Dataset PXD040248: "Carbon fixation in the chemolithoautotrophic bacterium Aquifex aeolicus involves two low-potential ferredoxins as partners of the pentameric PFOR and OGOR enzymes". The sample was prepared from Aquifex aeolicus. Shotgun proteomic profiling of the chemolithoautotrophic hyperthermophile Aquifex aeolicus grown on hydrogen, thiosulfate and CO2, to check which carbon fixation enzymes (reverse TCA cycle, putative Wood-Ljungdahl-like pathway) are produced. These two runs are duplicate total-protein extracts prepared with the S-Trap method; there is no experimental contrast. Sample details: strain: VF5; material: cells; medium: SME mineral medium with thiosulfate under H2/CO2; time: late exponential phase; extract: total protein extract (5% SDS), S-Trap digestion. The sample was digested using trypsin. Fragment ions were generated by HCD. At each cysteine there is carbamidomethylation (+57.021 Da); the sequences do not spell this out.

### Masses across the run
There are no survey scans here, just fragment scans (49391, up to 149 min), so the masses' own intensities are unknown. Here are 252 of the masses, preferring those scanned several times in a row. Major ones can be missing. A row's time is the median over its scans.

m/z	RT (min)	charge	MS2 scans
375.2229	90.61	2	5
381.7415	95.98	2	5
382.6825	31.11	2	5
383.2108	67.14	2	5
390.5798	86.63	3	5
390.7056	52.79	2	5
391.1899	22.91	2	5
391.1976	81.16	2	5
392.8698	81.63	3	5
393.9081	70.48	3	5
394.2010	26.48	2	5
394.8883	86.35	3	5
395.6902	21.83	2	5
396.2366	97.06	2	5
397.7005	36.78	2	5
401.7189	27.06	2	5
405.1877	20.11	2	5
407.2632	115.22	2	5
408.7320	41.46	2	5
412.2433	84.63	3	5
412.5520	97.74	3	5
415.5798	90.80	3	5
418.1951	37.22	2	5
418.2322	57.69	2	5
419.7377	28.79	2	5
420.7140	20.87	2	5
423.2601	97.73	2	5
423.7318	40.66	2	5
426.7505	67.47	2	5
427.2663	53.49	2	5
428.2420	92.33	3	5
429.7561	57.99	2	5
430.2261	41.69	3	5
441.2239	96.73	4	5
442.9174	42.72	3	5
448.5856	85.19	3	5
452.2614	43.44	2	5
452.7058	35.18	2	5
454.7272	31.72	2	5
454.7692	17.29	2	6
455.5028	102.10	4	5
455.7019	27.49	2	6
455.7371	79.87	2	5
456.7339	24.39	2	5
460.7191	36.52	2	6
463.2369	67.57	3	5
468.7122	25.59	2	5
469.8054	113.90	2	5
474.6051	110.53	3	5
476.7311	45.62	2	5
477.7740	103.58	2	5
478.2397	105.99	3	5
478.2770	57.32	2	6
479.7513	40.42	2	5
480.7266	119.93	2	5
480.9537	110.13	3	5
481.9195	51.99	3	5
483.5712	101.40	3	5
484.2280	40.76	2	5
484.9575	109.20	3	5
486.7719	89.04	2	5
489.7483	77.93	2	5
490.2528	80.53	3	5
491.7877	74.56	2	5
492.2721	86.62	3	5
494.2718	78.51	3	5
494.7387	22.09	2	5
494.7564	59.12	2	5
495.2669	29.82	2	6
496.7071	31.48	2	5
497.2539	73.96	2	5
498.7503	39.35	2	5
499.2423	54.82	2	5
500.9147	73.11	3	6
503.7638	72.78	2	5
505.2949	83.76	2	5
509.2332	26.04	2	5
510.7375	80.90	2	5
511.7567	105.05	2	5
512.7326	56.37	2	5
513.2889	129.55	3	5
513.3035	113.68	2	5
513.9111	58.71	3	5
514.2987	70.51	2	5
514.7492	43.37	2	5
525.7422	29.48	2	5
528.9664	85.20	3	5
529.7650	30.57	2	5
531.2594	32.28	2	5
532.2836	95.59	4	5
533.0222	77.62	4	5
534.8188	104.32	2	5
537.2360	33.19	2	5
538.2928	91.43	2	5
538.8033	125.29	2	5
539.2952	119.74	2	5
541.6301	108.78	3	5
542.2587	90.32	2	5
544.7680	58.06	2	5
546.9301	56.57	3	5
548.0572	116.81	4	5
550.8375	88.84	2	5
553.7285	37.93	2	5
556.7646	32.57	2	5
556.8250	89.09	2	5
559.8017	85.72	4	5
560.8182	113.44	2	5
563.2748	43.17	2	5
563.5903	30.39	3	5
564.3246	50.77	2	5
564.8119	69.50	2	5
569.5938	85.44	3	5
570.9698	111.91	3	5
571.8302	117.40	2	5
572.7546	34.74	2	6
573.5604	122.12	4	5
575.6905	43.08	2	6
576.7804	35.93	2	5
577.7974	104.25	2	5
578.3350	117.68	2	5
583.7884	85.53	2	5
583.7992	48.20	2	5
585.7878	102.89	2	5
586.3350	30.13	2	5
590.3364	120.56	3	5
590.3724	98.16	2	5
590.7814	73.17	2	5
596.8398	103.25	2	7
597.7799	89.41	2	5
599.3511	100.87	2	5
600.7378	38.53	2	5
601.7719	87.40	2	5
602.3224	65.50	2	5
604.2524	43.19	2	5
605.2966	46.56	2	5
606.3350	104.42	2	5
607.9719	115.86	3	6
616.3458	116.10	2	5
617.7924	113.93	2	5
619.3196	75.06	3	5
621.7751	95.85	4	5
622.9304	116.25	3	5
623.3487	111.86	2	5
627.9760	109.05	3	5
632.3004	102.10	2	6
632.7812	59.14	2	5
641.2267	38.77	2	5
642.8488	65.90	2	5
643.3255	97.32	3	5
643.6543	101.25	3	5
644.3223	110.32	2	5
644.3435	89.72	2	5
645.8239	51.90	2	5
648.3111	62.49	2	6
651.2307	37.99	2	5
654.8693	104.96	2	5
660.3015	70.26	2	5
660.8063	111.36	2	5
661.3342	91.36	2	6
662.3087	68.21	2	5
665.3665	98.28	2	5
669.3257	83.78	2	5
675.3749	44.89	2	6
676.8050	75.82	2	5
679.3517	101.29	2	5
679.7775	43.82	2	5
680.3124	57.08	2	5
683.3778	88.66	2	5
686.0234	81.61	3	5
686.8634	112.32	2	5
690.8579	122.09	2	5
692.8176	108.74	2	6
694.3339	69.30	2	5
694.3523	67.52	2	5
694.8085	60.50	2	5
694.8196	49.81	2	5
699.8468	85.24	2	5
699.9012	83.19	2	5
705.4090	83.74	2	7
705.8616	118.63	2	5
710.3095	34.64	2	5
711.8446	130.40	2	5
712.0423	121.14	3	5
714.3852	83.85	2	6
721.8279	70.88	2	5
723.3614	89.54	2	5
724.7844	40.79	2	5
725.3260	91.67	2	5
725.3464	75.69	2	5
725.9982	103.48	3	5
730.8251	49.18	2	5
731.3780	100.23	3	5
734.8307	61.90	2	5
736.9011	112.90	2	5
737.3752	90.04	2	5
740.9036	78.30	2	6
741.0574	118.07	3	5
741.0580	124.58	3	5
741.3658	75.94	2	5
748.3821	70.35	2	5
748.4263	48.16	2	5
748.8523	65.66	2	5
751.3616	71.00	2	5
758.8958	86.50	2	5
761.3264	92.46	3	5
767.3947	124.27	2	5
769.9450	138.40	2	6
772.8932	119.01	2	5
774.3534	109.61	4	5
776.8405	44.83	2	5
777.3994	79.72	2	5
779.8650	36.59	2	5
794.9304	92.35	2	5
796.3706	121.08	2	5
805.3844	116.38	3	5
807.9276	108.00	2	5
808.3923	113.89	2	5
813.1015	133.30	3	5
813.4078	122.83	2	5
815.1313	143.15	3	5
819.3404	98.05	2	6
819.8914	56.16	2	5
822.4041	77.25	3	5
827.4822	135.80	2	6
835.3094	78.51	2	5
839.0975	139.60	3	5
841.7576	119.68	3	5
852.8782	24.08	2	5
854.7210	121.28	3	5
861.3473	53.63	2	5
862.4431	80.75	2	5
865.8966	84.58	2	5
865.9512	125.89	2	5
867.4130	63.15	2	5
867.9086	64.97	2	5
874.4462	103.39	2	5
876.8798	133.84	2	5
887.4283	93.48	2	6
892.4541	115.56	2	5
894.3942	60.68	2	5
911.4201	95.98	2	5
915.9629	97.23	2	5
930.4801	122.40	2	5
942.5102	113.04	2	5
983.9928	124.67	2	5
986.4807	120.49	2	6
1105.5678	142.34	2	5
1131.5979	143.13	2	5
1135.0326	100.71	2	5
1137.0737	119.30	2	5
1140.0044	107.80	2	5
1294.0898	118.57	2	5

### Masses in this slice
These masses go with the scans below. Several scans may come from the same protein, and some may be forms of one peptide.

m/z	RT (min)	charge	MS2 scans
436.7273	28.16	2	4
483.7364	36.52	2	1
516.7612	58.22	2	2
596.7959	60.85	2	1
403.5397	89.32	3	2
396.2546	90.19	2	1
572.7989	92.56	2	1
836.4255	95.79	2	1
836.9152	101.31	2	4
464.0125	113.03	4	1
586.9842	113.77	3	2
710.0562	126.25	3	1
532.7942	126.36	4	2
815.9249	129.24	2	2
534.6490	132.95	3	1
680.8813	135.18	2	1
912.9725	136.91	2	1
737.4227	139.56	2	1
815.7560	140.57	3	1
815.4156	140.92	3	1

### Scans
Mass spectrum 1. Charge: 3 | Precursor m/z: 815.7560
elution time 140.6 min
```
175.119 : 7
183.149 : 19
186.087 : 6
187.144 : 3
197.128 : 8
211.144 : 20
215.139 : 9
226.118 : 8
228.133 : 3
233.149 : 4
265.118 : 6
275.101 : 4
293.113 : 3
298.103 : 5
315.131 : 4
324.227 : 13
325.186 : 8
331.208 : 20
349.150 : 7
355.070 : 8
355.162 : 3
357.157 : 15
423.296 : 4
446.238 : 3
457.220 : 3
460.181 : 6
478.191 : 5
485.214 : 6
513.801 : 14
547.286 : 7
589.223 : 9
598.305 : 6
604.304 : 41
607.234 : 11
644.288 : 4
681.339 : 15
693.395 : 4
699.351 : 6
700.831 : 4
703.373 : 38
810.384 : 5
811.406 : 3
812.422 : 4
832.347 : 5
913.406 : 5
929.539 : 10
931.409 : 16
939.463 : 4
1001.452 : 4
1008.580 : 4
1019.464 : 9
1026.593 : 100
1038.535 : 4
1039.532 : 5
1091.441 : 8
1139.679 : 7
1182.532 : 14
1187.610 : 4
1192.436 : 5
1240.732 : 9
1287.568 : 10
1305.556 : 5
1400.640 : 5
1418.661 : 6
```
Annotation: 175.119 y1; 183.149 internal-LP-28; 186.087 internal-GQ; 187.144 internal-IT-28; 197.128 internal-IT-18; 211.144 internal-LP; 215.139 internal-IT; 226.118 internal-PQ; 228.133 internal-QV; 265.118 a2; 275.101 b2-18; 293.113 b2; 315.131 internal-GQE; 324.227 internal-LPL; 325.186 internal-PQV; 331.208 y3; 349.150 internal-YGQ; 355.162 internal-QEP; 423.296 internal-PLLV; 446.238 y4; 460.181 b4-18; 478.191 b4; 485.214 internal-PQVC; 513.801 y10^2; 547.286 y5; 589.223 b5-18; 598.305 internal-PQVCI; 604.304 y6; 607.234 b5; 699.351 internal-PQVCIT; 703.373 y7; 832.347 b7; 913.406 b8-18; 929.539 y9; 931.409 b8; 1008.580 y10-18; 1026.593 y10; 1091.441 b9; 1139.679 y11; 1240.732 y12; 1287.568 b11-18; 1400.640 b12-18; 1418.661 b12
Assignment: EYGQEPQVCITLPLLVGTDGVR picked at isotope +1 (almost certain)

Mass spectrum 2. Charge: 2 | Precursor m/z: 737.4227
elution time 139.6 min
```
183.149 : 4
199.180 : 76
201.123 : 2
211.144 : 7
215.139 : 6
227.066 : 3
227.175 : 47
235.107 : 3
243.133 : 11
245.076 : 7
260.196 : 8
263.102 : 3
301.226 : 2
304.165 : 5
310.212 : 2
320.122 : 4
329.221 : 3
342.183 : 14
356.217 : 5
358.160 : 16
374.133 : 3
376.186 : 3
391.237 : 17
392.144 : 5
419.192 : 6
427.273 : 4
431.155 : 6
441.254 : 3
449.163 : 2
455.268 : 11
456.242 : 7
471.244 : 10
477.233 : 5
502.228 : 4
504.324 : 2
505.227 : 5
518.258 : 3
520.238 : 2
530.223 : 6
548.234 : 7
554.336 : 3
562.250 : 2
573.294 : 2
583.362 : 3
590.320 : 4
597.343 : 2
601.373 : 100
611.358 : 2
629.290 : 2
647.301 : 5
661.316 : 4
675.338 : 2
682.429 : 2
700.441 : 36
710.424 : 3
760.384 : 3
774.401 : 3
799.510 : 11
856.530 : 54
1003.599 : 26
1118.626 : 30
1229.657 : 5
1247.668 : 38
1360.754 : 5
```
Annotation: 183.149 internal-PI-28; 199.180 a2; 211.144 internal-PI; 215.139 internal-LE-28; 227.066 internal-ED-18; 227.175 b2; 235.107 internal-DF-28; 243.133 internal-LE; 245.076 internal-ED; 260.196 y2; 263.102 internal-DF; 304.165 internal-FGV; 310.212 internal-VPI; 320.122 internal-DFG; 342.183 internal-PIM; 356.217 b3; 358.160 internal-LED; 374.133 internal-EDF-18; 391.237 y3; 392.144 internal-EDF; 419.192 internal-DFGV; 441.254 internal-VPIM; 449.163 internal-EDFG; 455.268 internal-PIML; 471.244 b4; 504.324 y4; 505.227 internal-LEDF; 601.373 y5; 675.338 b6; 700.441 y6; 774.401 b7; 799.510 y7; 856.530 y8; 1003.599 y9; 1118.626 y10; 1229.657 y11-18; 1247.668 y11; 1360.754 y12
Assignment: ILEDFGVVPIMLK (almost certain)

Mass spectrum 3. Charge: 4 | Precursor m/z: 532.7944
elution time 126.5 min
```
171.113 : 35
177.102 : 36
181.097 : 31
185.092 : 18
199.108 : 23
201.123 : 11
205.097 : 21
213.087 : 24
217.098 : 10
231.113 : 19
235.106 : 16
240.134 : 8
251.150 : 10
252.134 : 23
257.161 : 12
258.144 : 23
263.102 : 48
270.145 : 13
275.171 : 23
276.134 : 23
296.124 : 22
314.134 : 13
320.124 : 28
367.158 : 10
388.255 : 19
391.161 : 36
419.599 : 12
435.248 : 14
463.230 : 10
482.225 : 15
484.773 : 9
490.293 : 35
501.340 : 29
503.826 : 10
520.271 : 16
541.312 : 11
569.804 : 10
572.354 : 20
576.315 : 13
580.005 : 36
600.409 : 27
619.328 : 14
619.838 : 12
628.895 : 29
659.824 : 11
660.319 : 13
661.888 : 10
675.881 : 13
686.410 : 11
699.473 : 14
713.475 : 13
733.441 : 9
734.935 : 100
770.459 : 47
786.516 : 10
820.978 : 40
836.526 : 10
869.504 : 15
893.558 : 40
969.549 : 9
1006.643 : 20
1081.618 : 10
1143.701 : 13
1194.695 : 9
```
Annotation: 171.113 internal-LG; 177.102 internal-GF-28; 181.097 internal-PT-18; 185.092 internal-DP-28; 199.108 internal-PT; 205.097 internal-GF; 213.087 internal-DP; 235.106 internal-FD-28; 251.150 internal-LH; 252.134 internal-PTA-18; 257.161 y2-18; 258.144 y2-17; 263.102 internal-FD; 270.145 internal-PTA; 275.171 y2; 276.134 b3; 296.124 internal-DPT-18; 314.134 internal-DPT; 320.124 internal-GFD; 388.255 y3; 391.161 b4; 419.599 y11^3; 463.230 internal-PDLH; 482.225 internal-PTAPD; 490.293 y13^3; 501.340 y4; 503.826 y9^2; 572.354 y10^2; 576.315 internal-PDLHL; 580.005 y16^3; 600.409 y5; 628.895 y11^2; 686.410 y12^2; 699.473 y6; 734.935 y13^2; 770.459 y14^2; 820.978 y15^2; 869.504 y16^2; 893.558 y8; 1006.643 y9; 1143.701 y10
Assignment: AGFDPTAPDLHLGHVVLLQK (almost certain)

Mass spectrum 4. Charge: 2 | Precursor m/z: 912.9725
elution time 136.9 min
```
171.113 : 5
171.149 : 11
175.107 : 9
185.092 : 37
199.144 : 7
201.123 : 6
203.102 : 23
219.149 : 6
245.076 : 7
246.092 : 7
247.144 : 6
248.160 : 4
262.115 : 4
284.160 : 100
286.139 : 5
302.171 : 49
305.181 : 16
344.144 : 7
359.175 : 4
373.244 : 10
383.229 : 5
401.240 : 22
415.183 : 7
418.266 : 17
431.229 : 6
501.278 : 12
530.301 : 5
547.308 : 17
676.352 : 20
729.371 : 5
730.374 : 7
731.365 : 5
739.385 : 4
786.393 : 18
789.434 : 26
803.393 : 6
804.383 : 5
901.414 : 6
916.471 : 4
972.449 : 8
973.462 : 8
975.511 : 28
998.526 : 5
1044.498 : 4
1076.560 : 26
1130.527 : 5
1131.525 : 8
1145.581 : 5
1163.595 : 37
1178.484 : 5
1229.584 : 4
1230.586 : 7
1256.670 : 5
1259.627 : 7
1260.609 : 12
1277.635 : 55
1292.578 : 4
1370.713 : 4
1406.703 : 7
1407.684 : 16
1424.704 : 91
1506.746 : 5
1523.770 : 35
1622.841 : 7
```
Annotation: 171.113 internal-LG; 171.149 internal-VV-28; 175.107 a2; 185.092 b2-18; 199.144 internal-VV; 201.123 internal-TV; 203.102 b2; 219.149 internal-VF-28; 247.144 internal-VF; 248.160 y2; 284.160 b3-18; 302.171 b3; 305.181 y3; 373.244 a4; 383.229 b4-18; 401.240 b4; 418.266 y4; 530.301 b5-18; 547.308 y5; 676.352 y6; 731.365 b7-18; 789.434 y7; 975.511 y8; 1076.560 y9; 1145.581 y10-18; 1163.595 y10; 1259.627 y11-18; 1277.635 y11; 1406.703 y12-18; 1407.684 b12; 1424.704 y12; 1506.746 y13-17; 1523.770 y13; 1622.841 y14
Assignment: TTVVFNSTWLEELGTK (almost certain)

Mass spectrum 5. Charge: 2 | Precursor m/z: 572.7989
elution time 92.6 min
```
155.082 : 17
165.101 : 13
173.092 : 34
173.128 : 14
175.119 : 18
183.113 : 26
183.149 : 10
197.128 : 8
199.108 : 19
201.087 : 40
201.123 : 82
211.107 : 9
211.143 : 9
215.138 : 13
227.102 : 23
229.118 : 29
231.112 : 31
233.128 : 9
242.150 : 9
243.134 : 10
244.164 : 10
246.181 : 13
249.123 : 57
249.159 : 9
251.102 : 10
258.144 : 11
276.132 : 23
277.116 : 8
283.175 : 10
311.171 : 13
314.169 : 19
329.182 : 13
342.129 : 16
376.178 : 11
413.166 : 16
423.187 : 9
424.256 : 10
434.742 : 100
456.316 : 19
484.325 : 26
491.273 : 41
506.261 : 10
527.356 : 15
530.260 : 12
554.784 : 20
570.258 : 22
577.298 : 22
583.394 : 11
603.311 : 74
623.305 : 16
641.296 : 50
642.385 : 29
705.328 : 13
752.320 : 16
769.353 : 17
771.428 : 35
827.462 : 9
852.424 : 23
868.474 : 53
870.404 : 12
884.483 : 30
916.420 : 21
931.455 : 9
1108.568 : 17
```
Annotation: 246.181 y2; 249.123 a2; 277.116 b2; 342.129 internal-PED; 413.166 internal-PEDA; 434.742 y8^2; 456.316 y4; 527.356 y5; 623.305 internal-PEDAPL; 642.385 y6; 771.428 y7; 868.474 y8
Assignment: EFPEDAPLVK (almost certain)
Likely interfering peptide: EVFQAFM(ox)EK [z=2] - 229.118 b2; 423.187 y3; 570.258 y4; 641.296 y5; 769.353 y6; 916.420 y7

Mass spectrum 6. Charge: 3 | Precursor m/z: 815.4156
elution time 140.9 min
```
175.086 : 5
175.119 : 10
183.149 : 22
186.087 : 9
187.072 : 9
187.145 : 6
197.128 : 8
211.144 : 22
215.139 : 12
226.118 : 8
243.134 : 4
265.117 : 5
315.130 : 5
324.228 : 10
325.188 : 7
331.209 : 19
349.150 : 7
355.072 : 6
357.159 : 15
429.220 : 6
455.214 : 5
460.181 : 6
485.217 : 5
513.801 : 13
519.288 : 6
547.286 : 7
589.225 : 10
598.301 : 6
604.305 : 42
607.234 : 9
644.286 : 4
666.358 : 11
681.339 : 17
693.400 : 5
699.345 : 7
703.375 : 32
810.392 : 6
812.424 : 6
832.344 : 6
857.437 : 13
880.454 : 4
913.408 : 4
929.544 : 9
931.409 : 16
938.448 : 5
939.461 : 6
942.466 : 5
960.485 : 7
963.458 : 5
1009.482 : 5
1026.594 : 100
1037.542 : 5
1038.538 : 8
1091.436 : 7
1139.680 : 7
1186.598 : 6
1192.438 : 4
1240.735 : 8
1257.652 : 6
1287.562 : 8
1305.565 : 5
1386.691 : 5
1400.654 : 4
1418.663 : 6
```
Annotation: 175.119 y1; 183.149 internal-LP-28; 186.087 internal-GQ; 187.145 internal-IT-28; 197.128 internal-IT-18; 211.144 internal-LP; 215.139 internal-IT; 226.118 internal-PQ; 265.117 a2; 315.130 internal-GQE; 324.228 internal-LPL; 325.188 internal-PQV; 331.209 y3; 349.150 internal-YGQ; 460.181 b4-18; 485.217 internal-PQVC; 513.801 y10^2; 547.286 y5; 589.225 b5-18; 598.301 internal-PQVCI; 604.305 y6; 607.234 b5; 699.345 internal-PQVCIT; 703.375 y7; 832.344 b7; 913.408 b8-18; 929.544 y9; 931.409 b8; 1026.594 y10; 1091.436 b9; 1139.680 y11; 1240.735 y12; 1287.562 b11-18; 1305.565 b11; 1400.654 b12-18; 1418.663 b12
Assignment: EYGQEPQVCITLPLLVGTDGVR (highly likely)

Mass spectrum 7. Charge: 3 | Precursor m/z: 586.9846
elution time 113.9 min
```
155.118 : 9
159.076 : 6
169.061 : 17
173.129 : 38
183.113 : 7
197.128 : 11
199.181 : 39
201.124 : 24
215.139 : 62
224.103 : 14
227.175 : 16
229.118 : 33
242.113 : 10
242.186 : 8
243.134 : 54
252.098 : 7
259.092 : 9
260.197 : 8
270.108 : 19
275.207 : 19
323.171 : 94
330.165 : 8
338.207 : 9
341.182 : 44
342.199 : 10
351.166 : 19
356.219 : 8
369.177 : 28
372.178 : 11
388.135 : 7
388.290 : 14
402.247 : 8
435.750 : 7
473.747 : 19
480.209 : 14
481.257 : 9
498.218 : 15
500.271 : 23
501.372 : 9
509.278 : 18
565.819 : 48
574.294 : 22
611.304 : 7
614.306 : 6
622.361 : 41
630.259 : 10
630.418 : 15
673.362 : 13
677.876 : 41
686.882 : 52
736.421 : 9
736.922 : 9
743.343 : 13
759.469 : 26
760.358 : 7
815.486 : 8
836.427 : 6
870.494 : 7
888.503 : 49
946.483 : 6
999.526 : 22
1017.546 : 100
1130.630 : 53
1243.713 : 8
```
Annotation: 159.076 a2; 169.061 b2-18; 173.129 internal-TV-28; 183.113 internal-TV-18; 199.181 internal-II-28; 201.124 internal-TV; 215.139 internal-EI-28; 227.175 internal-II; 229.118 internal-VE; 242.186 internal-LK; 243.134 internal-EI; 259.092 internal-EE; 270.108 b3-18; 275.207 y2; 330.165 internal-TVE; 338.207 internal-EII-18; 342.199 internal-VEI; 356.219 internal-EII; 369.177 b4-18; 372.178 internal-IEE; 388.135 internal-EEE; 388.290 y3; 435.750 y7-18^2; 498.218 b5-18; 500.271 y8-18^2; 501.372 y4; 509.278 y8^2; 565.819 y9^2; 611.304 b6-18; 622.361 y10^2; 630.418 y5; 677.876 y11-18^2; 686.882 y11^2; 736.421 y12^2; 736.922 y12^2 M+1; 870.494 y7-18; 888.503 y7; 999.526 y8-18; 1017.546 y8; 1130.630 y9; 1243.713 y10
Assignment: EGTVEIIEEEELLKK (almost certain)

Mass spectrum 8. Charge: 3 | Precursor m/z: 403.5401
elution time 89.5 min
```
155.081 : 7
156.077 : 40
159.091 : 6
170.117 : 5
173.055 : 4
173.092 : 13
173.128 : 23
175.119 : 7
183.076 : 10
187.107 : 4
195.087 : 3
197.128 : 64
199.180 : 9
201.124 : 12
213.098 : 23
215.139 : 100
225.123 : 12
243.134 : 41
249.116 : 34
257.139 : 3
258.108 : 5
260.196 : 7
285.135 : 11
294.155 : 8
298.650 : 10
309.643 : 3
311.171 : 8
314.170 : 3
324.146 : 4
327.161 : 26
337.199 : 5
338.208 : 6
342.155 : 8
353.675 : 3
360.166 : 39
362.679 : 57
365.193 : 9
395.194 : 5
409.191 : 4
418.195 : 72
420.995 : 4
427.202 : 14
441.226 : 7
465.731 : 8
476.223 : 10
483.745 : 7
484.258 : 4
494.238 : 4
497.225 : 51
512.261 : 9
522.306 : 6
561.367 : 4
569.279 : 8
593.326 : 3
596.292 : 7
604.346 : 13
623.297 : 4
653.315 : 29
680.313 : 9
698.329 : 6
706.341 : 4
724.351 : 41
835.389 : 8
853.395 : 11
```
Annotation: none
Assignment: unassigned

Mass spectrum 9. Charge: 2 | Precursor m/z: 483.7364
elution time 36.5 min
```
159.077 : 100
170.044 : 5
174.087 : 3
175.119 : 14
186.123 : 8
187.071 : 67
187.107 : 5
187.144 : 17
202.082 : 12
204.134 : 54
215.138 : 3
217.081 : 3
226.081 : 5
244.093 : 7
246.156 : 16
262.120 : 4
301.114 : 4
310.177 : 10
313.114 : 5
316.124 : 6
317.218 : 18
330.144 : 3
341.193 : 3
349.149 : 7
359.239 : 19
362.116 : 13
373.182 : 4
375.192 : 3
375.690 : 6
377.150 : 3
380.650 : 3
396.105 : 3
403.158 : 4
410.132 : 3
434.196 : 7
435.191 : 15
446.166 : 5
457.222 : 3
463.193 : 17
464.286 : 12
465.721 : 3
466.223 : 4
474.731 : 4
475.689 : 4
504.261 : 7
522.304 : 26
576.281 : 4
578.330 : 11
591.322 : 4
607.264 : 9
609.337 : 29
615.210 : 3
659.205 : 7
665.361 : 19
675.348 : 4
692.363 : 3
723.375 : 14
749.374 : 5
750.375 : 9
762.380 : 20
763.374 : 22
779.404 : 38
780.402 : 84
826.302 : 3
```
Annotation: 159.077 a2; 174.087 internal-NS-28; 175.119 y1; 187.071 b2; 202.082 internal-NS; 226.081 b3-18; 244.093 b3; 246.156 y2; 301.114 internal-EGN; 359.239 y3; 474.731 p-18^2; 522.304 y4; 591.322 y5-18; 609.337 y5; 723.375 y6; 763.374 y7-17; 780.402 y7
Assignment: GEGNSYLAR (almost certain)

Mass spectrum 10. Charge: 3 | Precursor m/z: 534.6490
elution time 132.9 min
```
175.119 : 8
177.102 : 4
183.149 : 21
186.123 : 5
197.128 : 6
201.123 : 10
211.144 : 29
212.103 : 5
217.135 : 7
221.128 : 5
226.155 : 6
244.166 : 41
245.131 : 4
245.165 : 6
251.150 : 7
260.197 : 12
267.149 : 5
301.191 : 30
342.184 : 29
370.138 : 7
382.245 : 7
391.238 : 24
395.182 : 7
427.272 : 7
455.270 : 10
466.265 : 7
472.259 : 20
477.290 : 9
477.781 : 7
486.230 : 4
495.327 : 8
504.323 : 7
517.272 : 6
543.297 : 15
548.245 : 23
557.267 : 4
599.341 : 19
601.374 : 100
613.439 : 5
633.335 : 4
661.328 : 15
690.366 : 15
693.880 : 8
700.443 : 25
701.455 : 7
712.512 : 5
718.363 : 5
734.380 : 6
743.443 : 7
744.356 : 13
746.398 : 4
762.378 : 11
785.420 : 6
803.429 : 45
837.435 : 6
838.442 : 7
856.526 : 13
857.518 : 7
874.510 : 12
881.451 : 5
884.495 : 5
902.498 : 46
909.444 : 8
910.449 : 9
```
Against scan 2, the neutral mass is about 128.09 Da heavier. The peaks in common include scan 2's y2, y3, y4, y5, y6 and y8. Moved by the same mass: that scan's b4 to 599.341 (b5 here), b6 to 803.429 (b7 here), b7 to 902.498 (b8 here).
Annotation: 183.149 internal-PI-28; 197.128 internal-VP; 211.144 internal-PI; 217.135 internal-IM-28; 245.131 internal-IM; 260.197 y2; 301.191 y5^2; 342.184 internal-PIM; 391.238 y3; 455.270 internal-PIML; 504.323 y4; 599.341 b5; 601.374 y5; 700.443 y6; 785.420 b7-18; 803.429 b7; 856.526 y8; 884.495 b8-18; 902.498 b8
Assignment: KILEDFGVVPIMLK (almost certain)

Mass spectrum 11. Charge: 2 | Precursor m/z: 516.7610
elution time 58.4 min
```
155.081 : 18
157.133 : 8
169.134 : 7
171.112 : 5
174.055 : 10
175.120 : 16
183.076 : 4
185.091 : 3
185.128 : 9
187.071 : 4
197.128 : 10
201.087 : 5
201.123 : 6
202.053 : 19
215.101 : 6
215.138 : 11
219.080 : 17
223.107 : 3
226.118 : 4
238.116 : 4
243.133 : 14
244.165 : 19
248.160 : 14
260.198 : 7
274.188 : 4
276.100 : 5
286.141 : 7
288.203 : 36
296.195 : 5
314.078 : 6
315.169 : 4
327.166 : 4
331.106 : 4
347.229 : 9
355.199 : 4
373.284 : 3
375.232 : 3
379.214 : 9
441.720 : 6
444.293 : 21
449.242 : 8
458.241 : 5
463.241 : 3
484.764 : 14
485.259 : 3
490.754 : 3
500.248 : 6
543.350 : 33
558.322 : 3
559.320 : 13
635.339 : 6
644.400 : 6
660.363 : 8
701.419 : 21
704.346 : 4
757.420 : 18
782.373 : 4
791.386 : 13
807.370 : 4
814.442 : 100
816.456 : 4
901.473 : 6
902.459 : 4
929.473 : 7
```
Annotation: none
Assignment: unknown

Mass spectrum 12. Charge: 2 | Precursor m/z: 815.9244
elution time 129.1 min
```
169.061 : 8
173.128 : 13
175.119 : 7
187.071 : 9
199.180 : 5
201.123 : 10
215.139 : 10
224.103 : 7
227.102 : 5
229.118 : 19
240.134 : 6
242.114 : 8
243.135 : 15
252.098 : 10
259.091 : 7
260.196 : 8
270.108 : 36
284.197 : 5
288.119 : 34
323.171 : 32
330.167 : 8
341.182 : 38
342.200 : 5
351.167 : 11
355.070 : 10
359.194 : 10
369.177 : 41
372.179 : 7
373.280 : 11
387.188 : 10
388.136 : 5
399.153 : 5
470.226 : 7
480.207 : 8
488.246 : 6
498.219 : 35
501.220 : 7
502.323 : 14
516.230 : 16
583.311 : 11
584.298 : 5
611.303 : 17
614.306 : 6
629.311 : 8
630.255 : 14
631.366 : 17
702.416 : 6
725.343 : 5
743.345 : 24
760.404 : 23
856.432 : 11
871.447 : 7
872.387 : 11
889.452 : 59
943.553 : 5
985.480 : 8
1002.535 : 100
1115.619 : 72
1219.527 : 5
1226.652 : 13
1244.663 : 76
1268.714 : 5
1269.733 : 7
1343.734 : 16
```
Compared with scan 7, this peptide measures about 128.10 Da lighter. Moved by the same mass: that scan's y3 to 260.196 (y2 here), y4 to 373.280 (y3 here), y5 to 502.323 (y4 here), y7 to 760.404 (y6 here), y8 to 889.452 (y7 here).
Annotation: 169.061 b2-18; 173.128 internal-TV-28; 187.071 b2; 201.123 internal-TV; 215.139 internal-EI-28; 229.118 internal-VE; 243.135 internal-EI; 259.091 internal-EE; 260.196 y2; 270.108 b3-18; 288.119 b3; 330.167 internal-TVE; 342.200 internal-VEI; 359.194 a4; 369.177 b4-18; 372.179 internal-IEE; 373.280 y3; 387.188 b4; 388.136 internal-EEE; 498.219 b5-18; 501.220 internal-IEEE; 502.323 y4; 516.230 b5; 611.303 b6-18; 629.311 b6; 631.366 y5; 760.404 y6; 871.447 b8; 889.452 y7; 1002.535 y8; 1115.619 y9; 1226.652 y10-18; 1244.663 y10; 1343.734 y11
Assignment: EGTVEIIEEEELLK (almost certain)

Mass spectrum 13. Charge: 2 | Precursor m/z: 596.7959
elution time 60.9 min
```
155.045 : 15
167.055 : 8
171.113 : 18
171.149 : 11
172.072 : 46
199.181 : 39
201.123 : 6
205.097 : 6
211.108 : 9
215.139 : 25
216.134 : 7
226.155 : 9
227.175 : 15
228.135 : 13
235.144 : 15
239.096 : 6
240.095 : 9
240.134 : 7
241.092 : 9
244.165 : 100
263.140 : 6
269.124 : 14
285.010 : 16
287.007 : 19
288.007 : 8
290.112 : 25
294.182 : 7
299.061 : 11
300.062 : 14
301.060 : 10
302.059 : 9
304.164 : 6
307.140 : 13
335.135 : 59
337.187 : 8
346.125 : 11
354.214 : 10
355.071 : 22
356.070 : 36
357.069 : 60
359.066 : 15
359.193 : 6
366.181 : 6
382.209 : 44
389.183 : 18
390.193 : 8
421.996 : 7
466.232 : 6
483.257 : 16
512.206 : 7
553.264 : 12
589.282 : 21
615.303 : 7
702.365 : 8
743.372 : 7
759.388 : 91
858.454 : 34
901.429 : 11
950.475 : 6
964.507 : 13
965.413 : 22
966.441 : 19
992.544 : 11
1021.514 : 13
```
Annotation: 155.045 b2-17; 172.072 b2; 226.155 y2-18; 244.165 y2; 307.140 a3; 335.135 b3; 346.125 internal-TED; 359.193 y3; 589.282 y5; 702.365 y6; 759.388 y7; 858.454 y8; 1021.514 y9
Assignment: GNYVGITEDPK (almost certain)

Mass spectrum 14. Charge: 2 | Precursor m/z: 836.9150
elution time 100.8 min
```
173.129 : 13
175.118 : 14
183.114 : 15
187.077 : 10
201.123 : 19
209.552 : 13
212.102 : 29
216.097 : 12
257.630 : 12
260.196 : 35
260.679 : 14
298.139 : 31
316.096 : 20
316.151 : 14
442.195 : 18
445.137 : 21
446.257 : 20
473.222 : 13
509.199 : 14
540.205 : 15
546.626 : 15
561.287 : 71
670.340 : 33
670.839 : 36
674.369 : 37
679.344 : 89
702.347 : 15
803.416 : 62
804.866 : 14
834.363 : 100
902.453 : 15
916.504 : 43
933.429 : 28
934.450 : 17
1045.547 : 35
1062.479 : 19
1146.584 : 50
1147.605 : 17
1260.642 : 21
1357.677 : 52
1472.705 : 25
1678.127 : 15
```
Annotation: 173.129 a2; 183.114 b2-18; 201.123 b2; 212.102 internal-PN; 216.097 internal-NT; 260.196 y2; 298.139 b3-18; 316.151 b3; 442.195 internal-PNTE; 446.257 y4; 473.222 internal-TEIE; 561.287 y5; 670.340 y12-18^2; 670.839 y12-17^2; 674.369 y6; 679.344 y12^2; 803.416 y7; 916.504 y8; 1045.547 y9; 1146.584 y10; 1260.642 y11; 1357.677 y12; 1472.705 y13
Assignment: VTDPNTEIEIN(deam)GELK (almost certain)

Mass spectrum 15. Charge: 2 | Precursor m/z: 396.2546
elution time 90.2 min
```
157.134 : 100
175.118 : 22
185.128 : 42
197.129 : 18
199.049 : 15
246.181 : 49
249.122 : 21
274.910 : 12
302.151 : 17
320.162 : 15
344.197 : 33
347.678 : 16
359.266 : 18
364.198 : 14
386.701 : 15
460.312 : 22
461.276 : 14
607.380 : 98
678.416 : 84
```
Annotation: 157.134 a2; 185.128 b2; 246.181 y2; 249.122 internal-FT; 302.151 internal-AFT-18; 320.162 internal-AFT; 359.266 y3; 460.312 y4; 461.276 internal-FTIV; 607.380 y5; 678.416 y6
Assignment: LAFTIVK (almost certain)

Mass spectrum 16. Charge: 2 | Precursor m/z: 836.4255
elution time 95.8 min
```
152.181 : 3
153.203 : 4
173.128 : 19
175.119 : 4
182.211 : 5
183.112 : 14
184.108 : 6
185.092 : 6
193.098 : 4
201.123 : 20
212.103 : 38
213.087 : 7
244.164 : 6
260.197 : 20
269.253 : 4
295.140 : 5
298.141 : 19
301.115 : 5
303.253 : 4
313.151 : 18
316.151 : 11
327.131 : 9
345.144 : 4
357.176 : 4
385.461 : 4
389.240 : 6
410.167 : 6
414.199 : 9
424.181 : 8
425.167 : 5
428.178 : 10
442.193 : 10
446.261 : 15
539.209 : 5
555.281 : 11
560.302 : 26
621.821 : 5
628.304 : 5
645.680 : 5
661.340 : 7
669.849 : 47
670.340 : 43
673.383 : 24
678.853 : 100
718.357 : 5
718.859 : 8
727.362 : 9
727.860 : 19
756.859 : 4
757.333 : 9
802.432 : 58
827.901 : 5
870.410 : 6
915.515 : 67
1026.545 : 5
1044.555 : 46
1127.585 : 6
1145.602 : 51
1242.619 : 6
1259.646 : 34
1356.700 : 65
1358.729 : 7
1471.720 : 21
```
Relative to scan 14, this peptide measures about 0.98 Da lighter. Recurring here: scan 14's b2, b3, y2 and y4. Shifted by that mass: that scan's y5 to 560.302, y6 to 673.383, y7 to 802.432, y8 to 915.515, y9 to 1044.555.
Annotation: 173.128 a2; 183.112 b2-18; 184.108 internal-PN-28; 185.092 internal-DP-28; 201.123 b2; 212.103 internal-PN; 213.087 internal-DP; 260.197 y2; 295.140 internal-PNT-18; 298.141 b3-18; 301.115 internal-NGE; 313.151 internal-PNT; 316.151 b3; 327.131 internal-DPN; 357.176 internal-EIN; 389.240 y3; 414.199 internal-EING; 428.178 internal-TDPN; 442.193 internal-PNTE; 446.261 y4; 560.302 y5; 621.821 y11-17^2; 669.849 y12-18^2; 670.340 y12-17^2; 673.383 y6; 678.853 y12^2; 727.362 y13-18^2; 727.860 y13-17^2; 757.333 b7; 802.432 y7; 827.901 p-17^2; 870.410 b8; 915.515 y8; 1026.545 y9-18; 1044.555 y9; 1127.585 y10-18; 1145.602 y10; 1242.619 y11-17; 1259.646 y11; 1356.700 y12; 1471.720 y13
Assignment: VTDPNTEIEINGELK (almost certain)

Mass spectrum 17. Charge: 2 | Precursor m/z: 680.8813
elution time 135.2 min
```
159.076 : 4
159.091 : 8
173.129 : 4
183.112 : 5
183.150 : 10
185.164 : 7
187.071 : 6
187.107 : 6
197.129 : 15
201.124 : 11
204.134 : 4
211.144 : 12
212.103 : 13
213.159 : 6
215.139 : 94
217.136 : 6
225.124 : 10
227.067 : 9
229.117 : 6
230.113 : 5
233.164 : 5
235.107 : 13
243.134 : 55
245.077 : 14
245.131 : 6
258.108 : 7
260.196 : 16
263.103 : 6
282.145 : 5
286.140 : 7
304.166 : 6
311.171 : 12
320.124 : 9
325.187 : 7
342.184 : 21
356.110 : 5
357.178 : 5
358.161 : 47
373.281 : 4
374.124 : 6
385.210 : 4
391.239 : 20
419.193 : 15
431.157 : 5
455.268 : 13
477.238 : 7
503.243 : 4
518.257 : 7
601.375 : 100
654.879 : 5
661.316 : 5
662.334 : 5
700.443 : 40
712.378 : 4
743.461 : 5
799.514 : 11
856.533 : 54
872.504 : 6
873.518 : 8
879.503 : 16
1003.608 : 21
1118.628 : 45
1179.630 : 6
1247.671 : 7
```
Relative to scan 2, the neutral mass is about 113.08 Da lighter. Shared peaks include that scan's y3, y5, y6, y7, y8, y9, y10 and y11. Shifted by that mass: scan 2's b3 to 243.134 (b2 here), b4 to 358.161 (b3 here), b7 to 661.316 (b6 here).
Annotation: 183.150 internal-PI-28; 197.129 internal-VP; 211.144 internal-PI; 215.139 a2; 217.136 internal-IM-28; 225.124 b2-18; 227.067 internal-ED-18; 235.107 internal-DF-28; 243.134 b2; 245.077 internal-ED; 245.131 internal-IM; 260.196 y2; 263.103 internal-DF; 304.166 internal-FGV; 320.124 internal-DFG; 342.184 internal-PIM; 358.161 b3; 391.239 y3; 419.193 internal-DFGV; 455.268 internal-PIML; 601.375 y5; 661.316 b6; 700.443 y6; 799.514 y7; 856.533 y8; 1003.608 y9; 1118.628 y10; 1247.671 y11
Assignment: LEDFGVVPIMLK (almost certain)

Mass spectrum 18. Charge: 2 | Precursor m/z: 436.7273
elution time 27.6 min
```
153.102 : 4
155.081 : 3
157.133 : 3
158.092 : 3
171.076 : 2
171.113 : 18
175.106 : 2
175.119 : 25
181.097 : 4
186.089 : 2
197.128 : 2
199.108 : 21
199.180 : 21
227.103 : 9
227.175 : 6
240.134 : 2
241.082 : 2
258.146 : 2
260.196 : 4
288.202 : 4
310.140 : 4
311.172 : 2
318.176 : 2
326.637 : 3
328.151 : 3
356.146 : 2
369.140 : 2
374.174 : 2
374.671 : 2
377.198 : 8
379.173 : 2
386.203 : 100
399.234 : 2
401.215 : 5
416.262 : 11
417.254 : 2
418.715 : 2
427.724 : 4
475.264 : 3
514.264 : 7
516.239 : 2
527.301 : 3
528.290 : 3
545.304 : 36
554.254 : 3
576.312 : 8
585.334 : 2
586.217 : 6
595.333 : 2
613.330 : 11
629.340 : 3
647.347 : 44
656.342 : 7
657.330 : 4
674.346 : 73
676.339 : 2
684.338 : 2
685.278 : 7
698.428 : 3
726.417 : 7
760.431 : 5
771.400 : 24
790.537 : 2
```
Annotation: 158.092 y1-17; 171.113 a2; 175.119 y1; 181.097 b2-18; 199.108 b2; 227.103 internal-PE; 288.202 y2; 310.140 b3-18; 328.151 b3; 356.146 internal-PEE; 377.198 y6-18^2; 386.203 y6^2; 399.234 y3-17; 416.262 y3; 427.724 p-18^2; 545.304 y4; 656.342 y5-18; 674.346 y5; 771.400 y6
Assignment: TPEEQLR (almost certain)

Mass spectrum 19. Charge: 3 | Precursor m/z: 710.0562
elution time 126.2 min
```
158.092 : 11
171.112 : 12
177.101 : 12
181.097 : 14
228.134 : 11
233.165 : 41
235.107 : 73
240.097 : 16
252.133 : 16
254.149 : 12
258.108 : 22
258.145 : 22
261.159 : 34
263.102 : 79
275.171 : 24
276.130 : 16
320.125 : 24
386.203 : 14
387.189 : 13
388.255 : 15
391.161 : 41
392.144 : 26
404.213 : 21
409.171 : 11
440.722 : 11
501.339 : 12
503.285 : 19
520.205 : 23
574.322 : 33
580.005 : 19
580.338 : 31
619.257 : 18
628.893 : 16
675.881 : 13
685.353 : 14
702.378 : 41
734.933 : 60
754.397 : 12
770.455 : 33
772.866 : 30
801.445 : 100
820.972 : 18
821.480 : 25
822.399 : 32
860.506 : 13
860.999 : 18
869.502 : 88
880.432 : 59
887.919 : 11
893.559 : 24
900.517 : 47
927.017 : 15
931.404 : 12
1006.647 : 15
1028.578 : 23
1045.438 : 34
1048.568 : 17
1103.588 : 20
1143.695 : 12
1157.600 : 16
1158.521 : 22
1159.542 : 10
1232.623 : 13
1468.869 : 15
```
The same neutral mass as scan 3, at another charge and at about the same time. Recurring here: that scan's y8, y9, y10, y11^2, y13^2, y14^2, y15^2 and y16^2.
Annotation: 258.145 y2-17; 275.171 y2; 276.130 b3; 320.125 internal-GFD; 388.255 y3; 391.161 b4; 501.339 y4; 628.893 y11^2; 734.933 y13^2; 770.455 y14^2; 820.972 y15^2; 821.480 y15^2 M+1; 860.506 y16-18^2; 860.999 y16-17^2; 869.502 y16^2; 893.559 y8; 927.017 y17^2; 1006.647 y9; 1143.695 y10; 1468.869 y13
Assignment: AGFDPTAPDLHLGHVVLLQK (almost certain)
Likely interfering peptide: DFEQVVQAVQEK [z=2] - 263.102 b2; 392.144 b3; 404.213 y3; 503.285 y4; 520.205 b4; 574.322 y5; 702.378 y6; 801.445 y7; 900.517 y8; 1028.578 y9

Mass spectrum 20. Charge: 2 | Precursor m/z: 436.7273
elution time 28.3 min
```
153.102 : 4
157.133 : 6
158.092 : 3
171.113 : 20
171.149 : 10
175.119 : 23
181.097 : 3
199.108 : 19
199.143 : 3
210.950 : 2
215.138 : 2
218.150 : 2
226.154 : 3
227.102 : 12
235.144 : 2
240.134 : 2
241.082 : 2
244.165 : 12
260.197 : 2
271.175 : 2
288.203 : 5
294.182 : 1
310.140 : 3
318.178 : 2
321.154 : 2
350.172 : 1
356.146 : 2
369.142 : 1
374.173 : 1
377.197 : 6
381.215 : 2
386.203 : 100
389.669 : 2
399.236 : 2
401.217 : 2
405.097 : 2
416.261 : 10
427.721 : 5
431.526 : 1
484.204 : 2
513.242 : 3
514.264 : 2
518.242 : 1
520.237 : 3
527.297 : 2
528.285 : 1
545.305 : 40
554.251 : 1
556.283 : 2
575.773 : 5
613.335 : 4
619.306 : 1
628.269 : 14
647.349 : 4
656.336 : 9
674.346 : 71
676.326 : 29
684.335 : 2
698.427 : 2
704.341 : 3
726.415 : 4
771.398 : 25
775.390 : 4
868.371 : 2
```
Same precursor as scan 18. Recurring here: scan 18's b2, y1, y2, y3, y4, y5, y6 and y6^2.
Annotation: 158.092 y1-17; 171.113 a2; 175.119 y1; 181.097 b2-18; 199.108 b2; 227.102 internal-PE; 271.175 y2-17; 288.203 y2; 310.140 b3-18; 356.146 internal-PEE; 377.197 y6-18^2; 386.203 y6^2; 399.236 y3-17; 416.261 y3; 427.721 p-18^2; 484.204 internal-PEEQ; 527.297 y4-18; 545.305 y4; 656.336 y5-18; 674.346 y5; 771.398 y6
Assignment: TPEEQLR (almost certain)

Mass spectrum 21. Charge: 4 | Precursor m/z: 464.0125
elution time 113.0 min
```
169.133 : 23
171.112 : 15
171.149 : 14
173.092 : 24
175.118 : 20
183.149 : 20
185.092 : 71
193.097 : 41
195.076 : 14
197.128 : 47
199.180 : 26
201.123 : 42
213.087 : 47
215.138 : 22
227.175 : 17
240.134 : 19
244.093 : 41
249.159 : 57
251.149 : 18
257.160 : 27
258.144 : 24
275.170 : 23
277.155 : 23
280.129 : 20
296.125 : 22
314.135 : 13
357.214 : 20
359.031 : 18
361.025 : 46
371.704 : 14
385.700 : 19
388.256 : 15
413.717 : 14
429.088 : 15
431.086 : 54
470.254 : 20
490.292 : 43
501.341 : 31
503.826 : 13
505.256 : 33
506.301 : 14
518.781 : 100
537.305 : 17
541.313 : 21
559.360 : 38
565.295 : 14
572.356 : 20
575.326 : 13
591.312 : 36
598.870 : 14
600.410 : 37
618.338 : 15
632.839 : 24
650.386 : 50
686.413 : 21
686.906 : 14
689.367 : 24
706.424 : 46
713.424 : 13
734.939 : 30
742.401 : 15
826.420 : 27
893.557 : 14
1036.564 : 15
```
Compared with scan 19, the neutral mass is about 275.13 Da lighter. The peaks in common include scan 19's y2, y3, y4, y8 and y13^2.
Annotation: 185.092 a2; 195.076 b2-18; 213.087 b2; 257.160 y2-18; 258.144 y2-17; 275.170 y2; 296.125 b3-18; 314.135 b3; 388.256 y3; 490.292 y13^3; 501.341 y4; 503.826 y9^2; 572.356 y10^2; 600.410 y5; 686.413 y12^2; 734.939 y13^2; 893.557 y8
Assignment: DPTAPDLHLGHVVLLQK (almost certain)

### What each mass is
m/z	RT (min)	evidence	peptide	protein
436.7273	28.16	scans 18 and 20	TPEEQLR	tyrS
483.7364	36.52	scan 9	GEGNSYLAR	aq_750
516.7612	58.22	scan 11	unknown	-
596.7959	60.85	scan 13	GNYVGITEDPK	tyrS
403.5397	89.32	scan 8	unknown	-
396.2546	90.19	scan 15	LAFTIVK	tyrS
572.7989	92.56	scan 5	EFPEDAPLVK	tyrS
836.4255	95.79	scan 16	VTDPNTEIEINGELK	tyrS
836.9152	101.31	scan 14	VTDPNTEIEIN(deam)GELK	tyrS
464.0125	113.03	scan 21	DPTAPDLHLGHVVLLQK	tyrS
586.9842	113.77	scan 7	EGTVEIIEEEELLKK	tyrS
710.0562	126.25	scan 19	AGFDPTAPDLHLGHVVLLQK	tyrS
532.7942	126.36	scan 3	AGFDPTAPDLHLGHVVLLQK	tyrS
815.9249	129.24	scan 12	EGTVEIIEEEELLK	tyrS
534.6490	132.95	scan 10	KILEDFGVVPIMLK	aq_750
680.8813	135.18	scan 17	LEDFGVVPIMLK	aq_750
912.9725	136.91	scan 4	TTVVFNSTWLEELGTK	tyrS
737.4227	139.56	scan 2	ILEDFGVVPIMLK	aq_750
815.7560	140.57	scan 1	EYGQEPQVCITLPLLVGTDGVR picked at isotope +1	tyrS
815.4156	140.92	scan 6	EYGQEPQVCITLPLLVGTDGVR	tyrS

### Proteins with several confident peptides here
- Scans 1, 3, 4, 5, 6, 7, 12, 13, 14, 15, 16, 18, 19, 20 and 21: 11 peptides of Tyrosine--tRNA ligase (tyrS, O67632). These scans cover residues 2-8, 12-26, 37-56, 116-131, 203-224, 231-241, 286-292, 315-324 and 364-378 of its 392 residues.
- Scans 2, 9, 10 and 17: 4 peptides of Bifunctional phosphoglucose/phosphomannose isomerase (aq_750, O66954). These scans cover residues 258-280 of its 320 residues.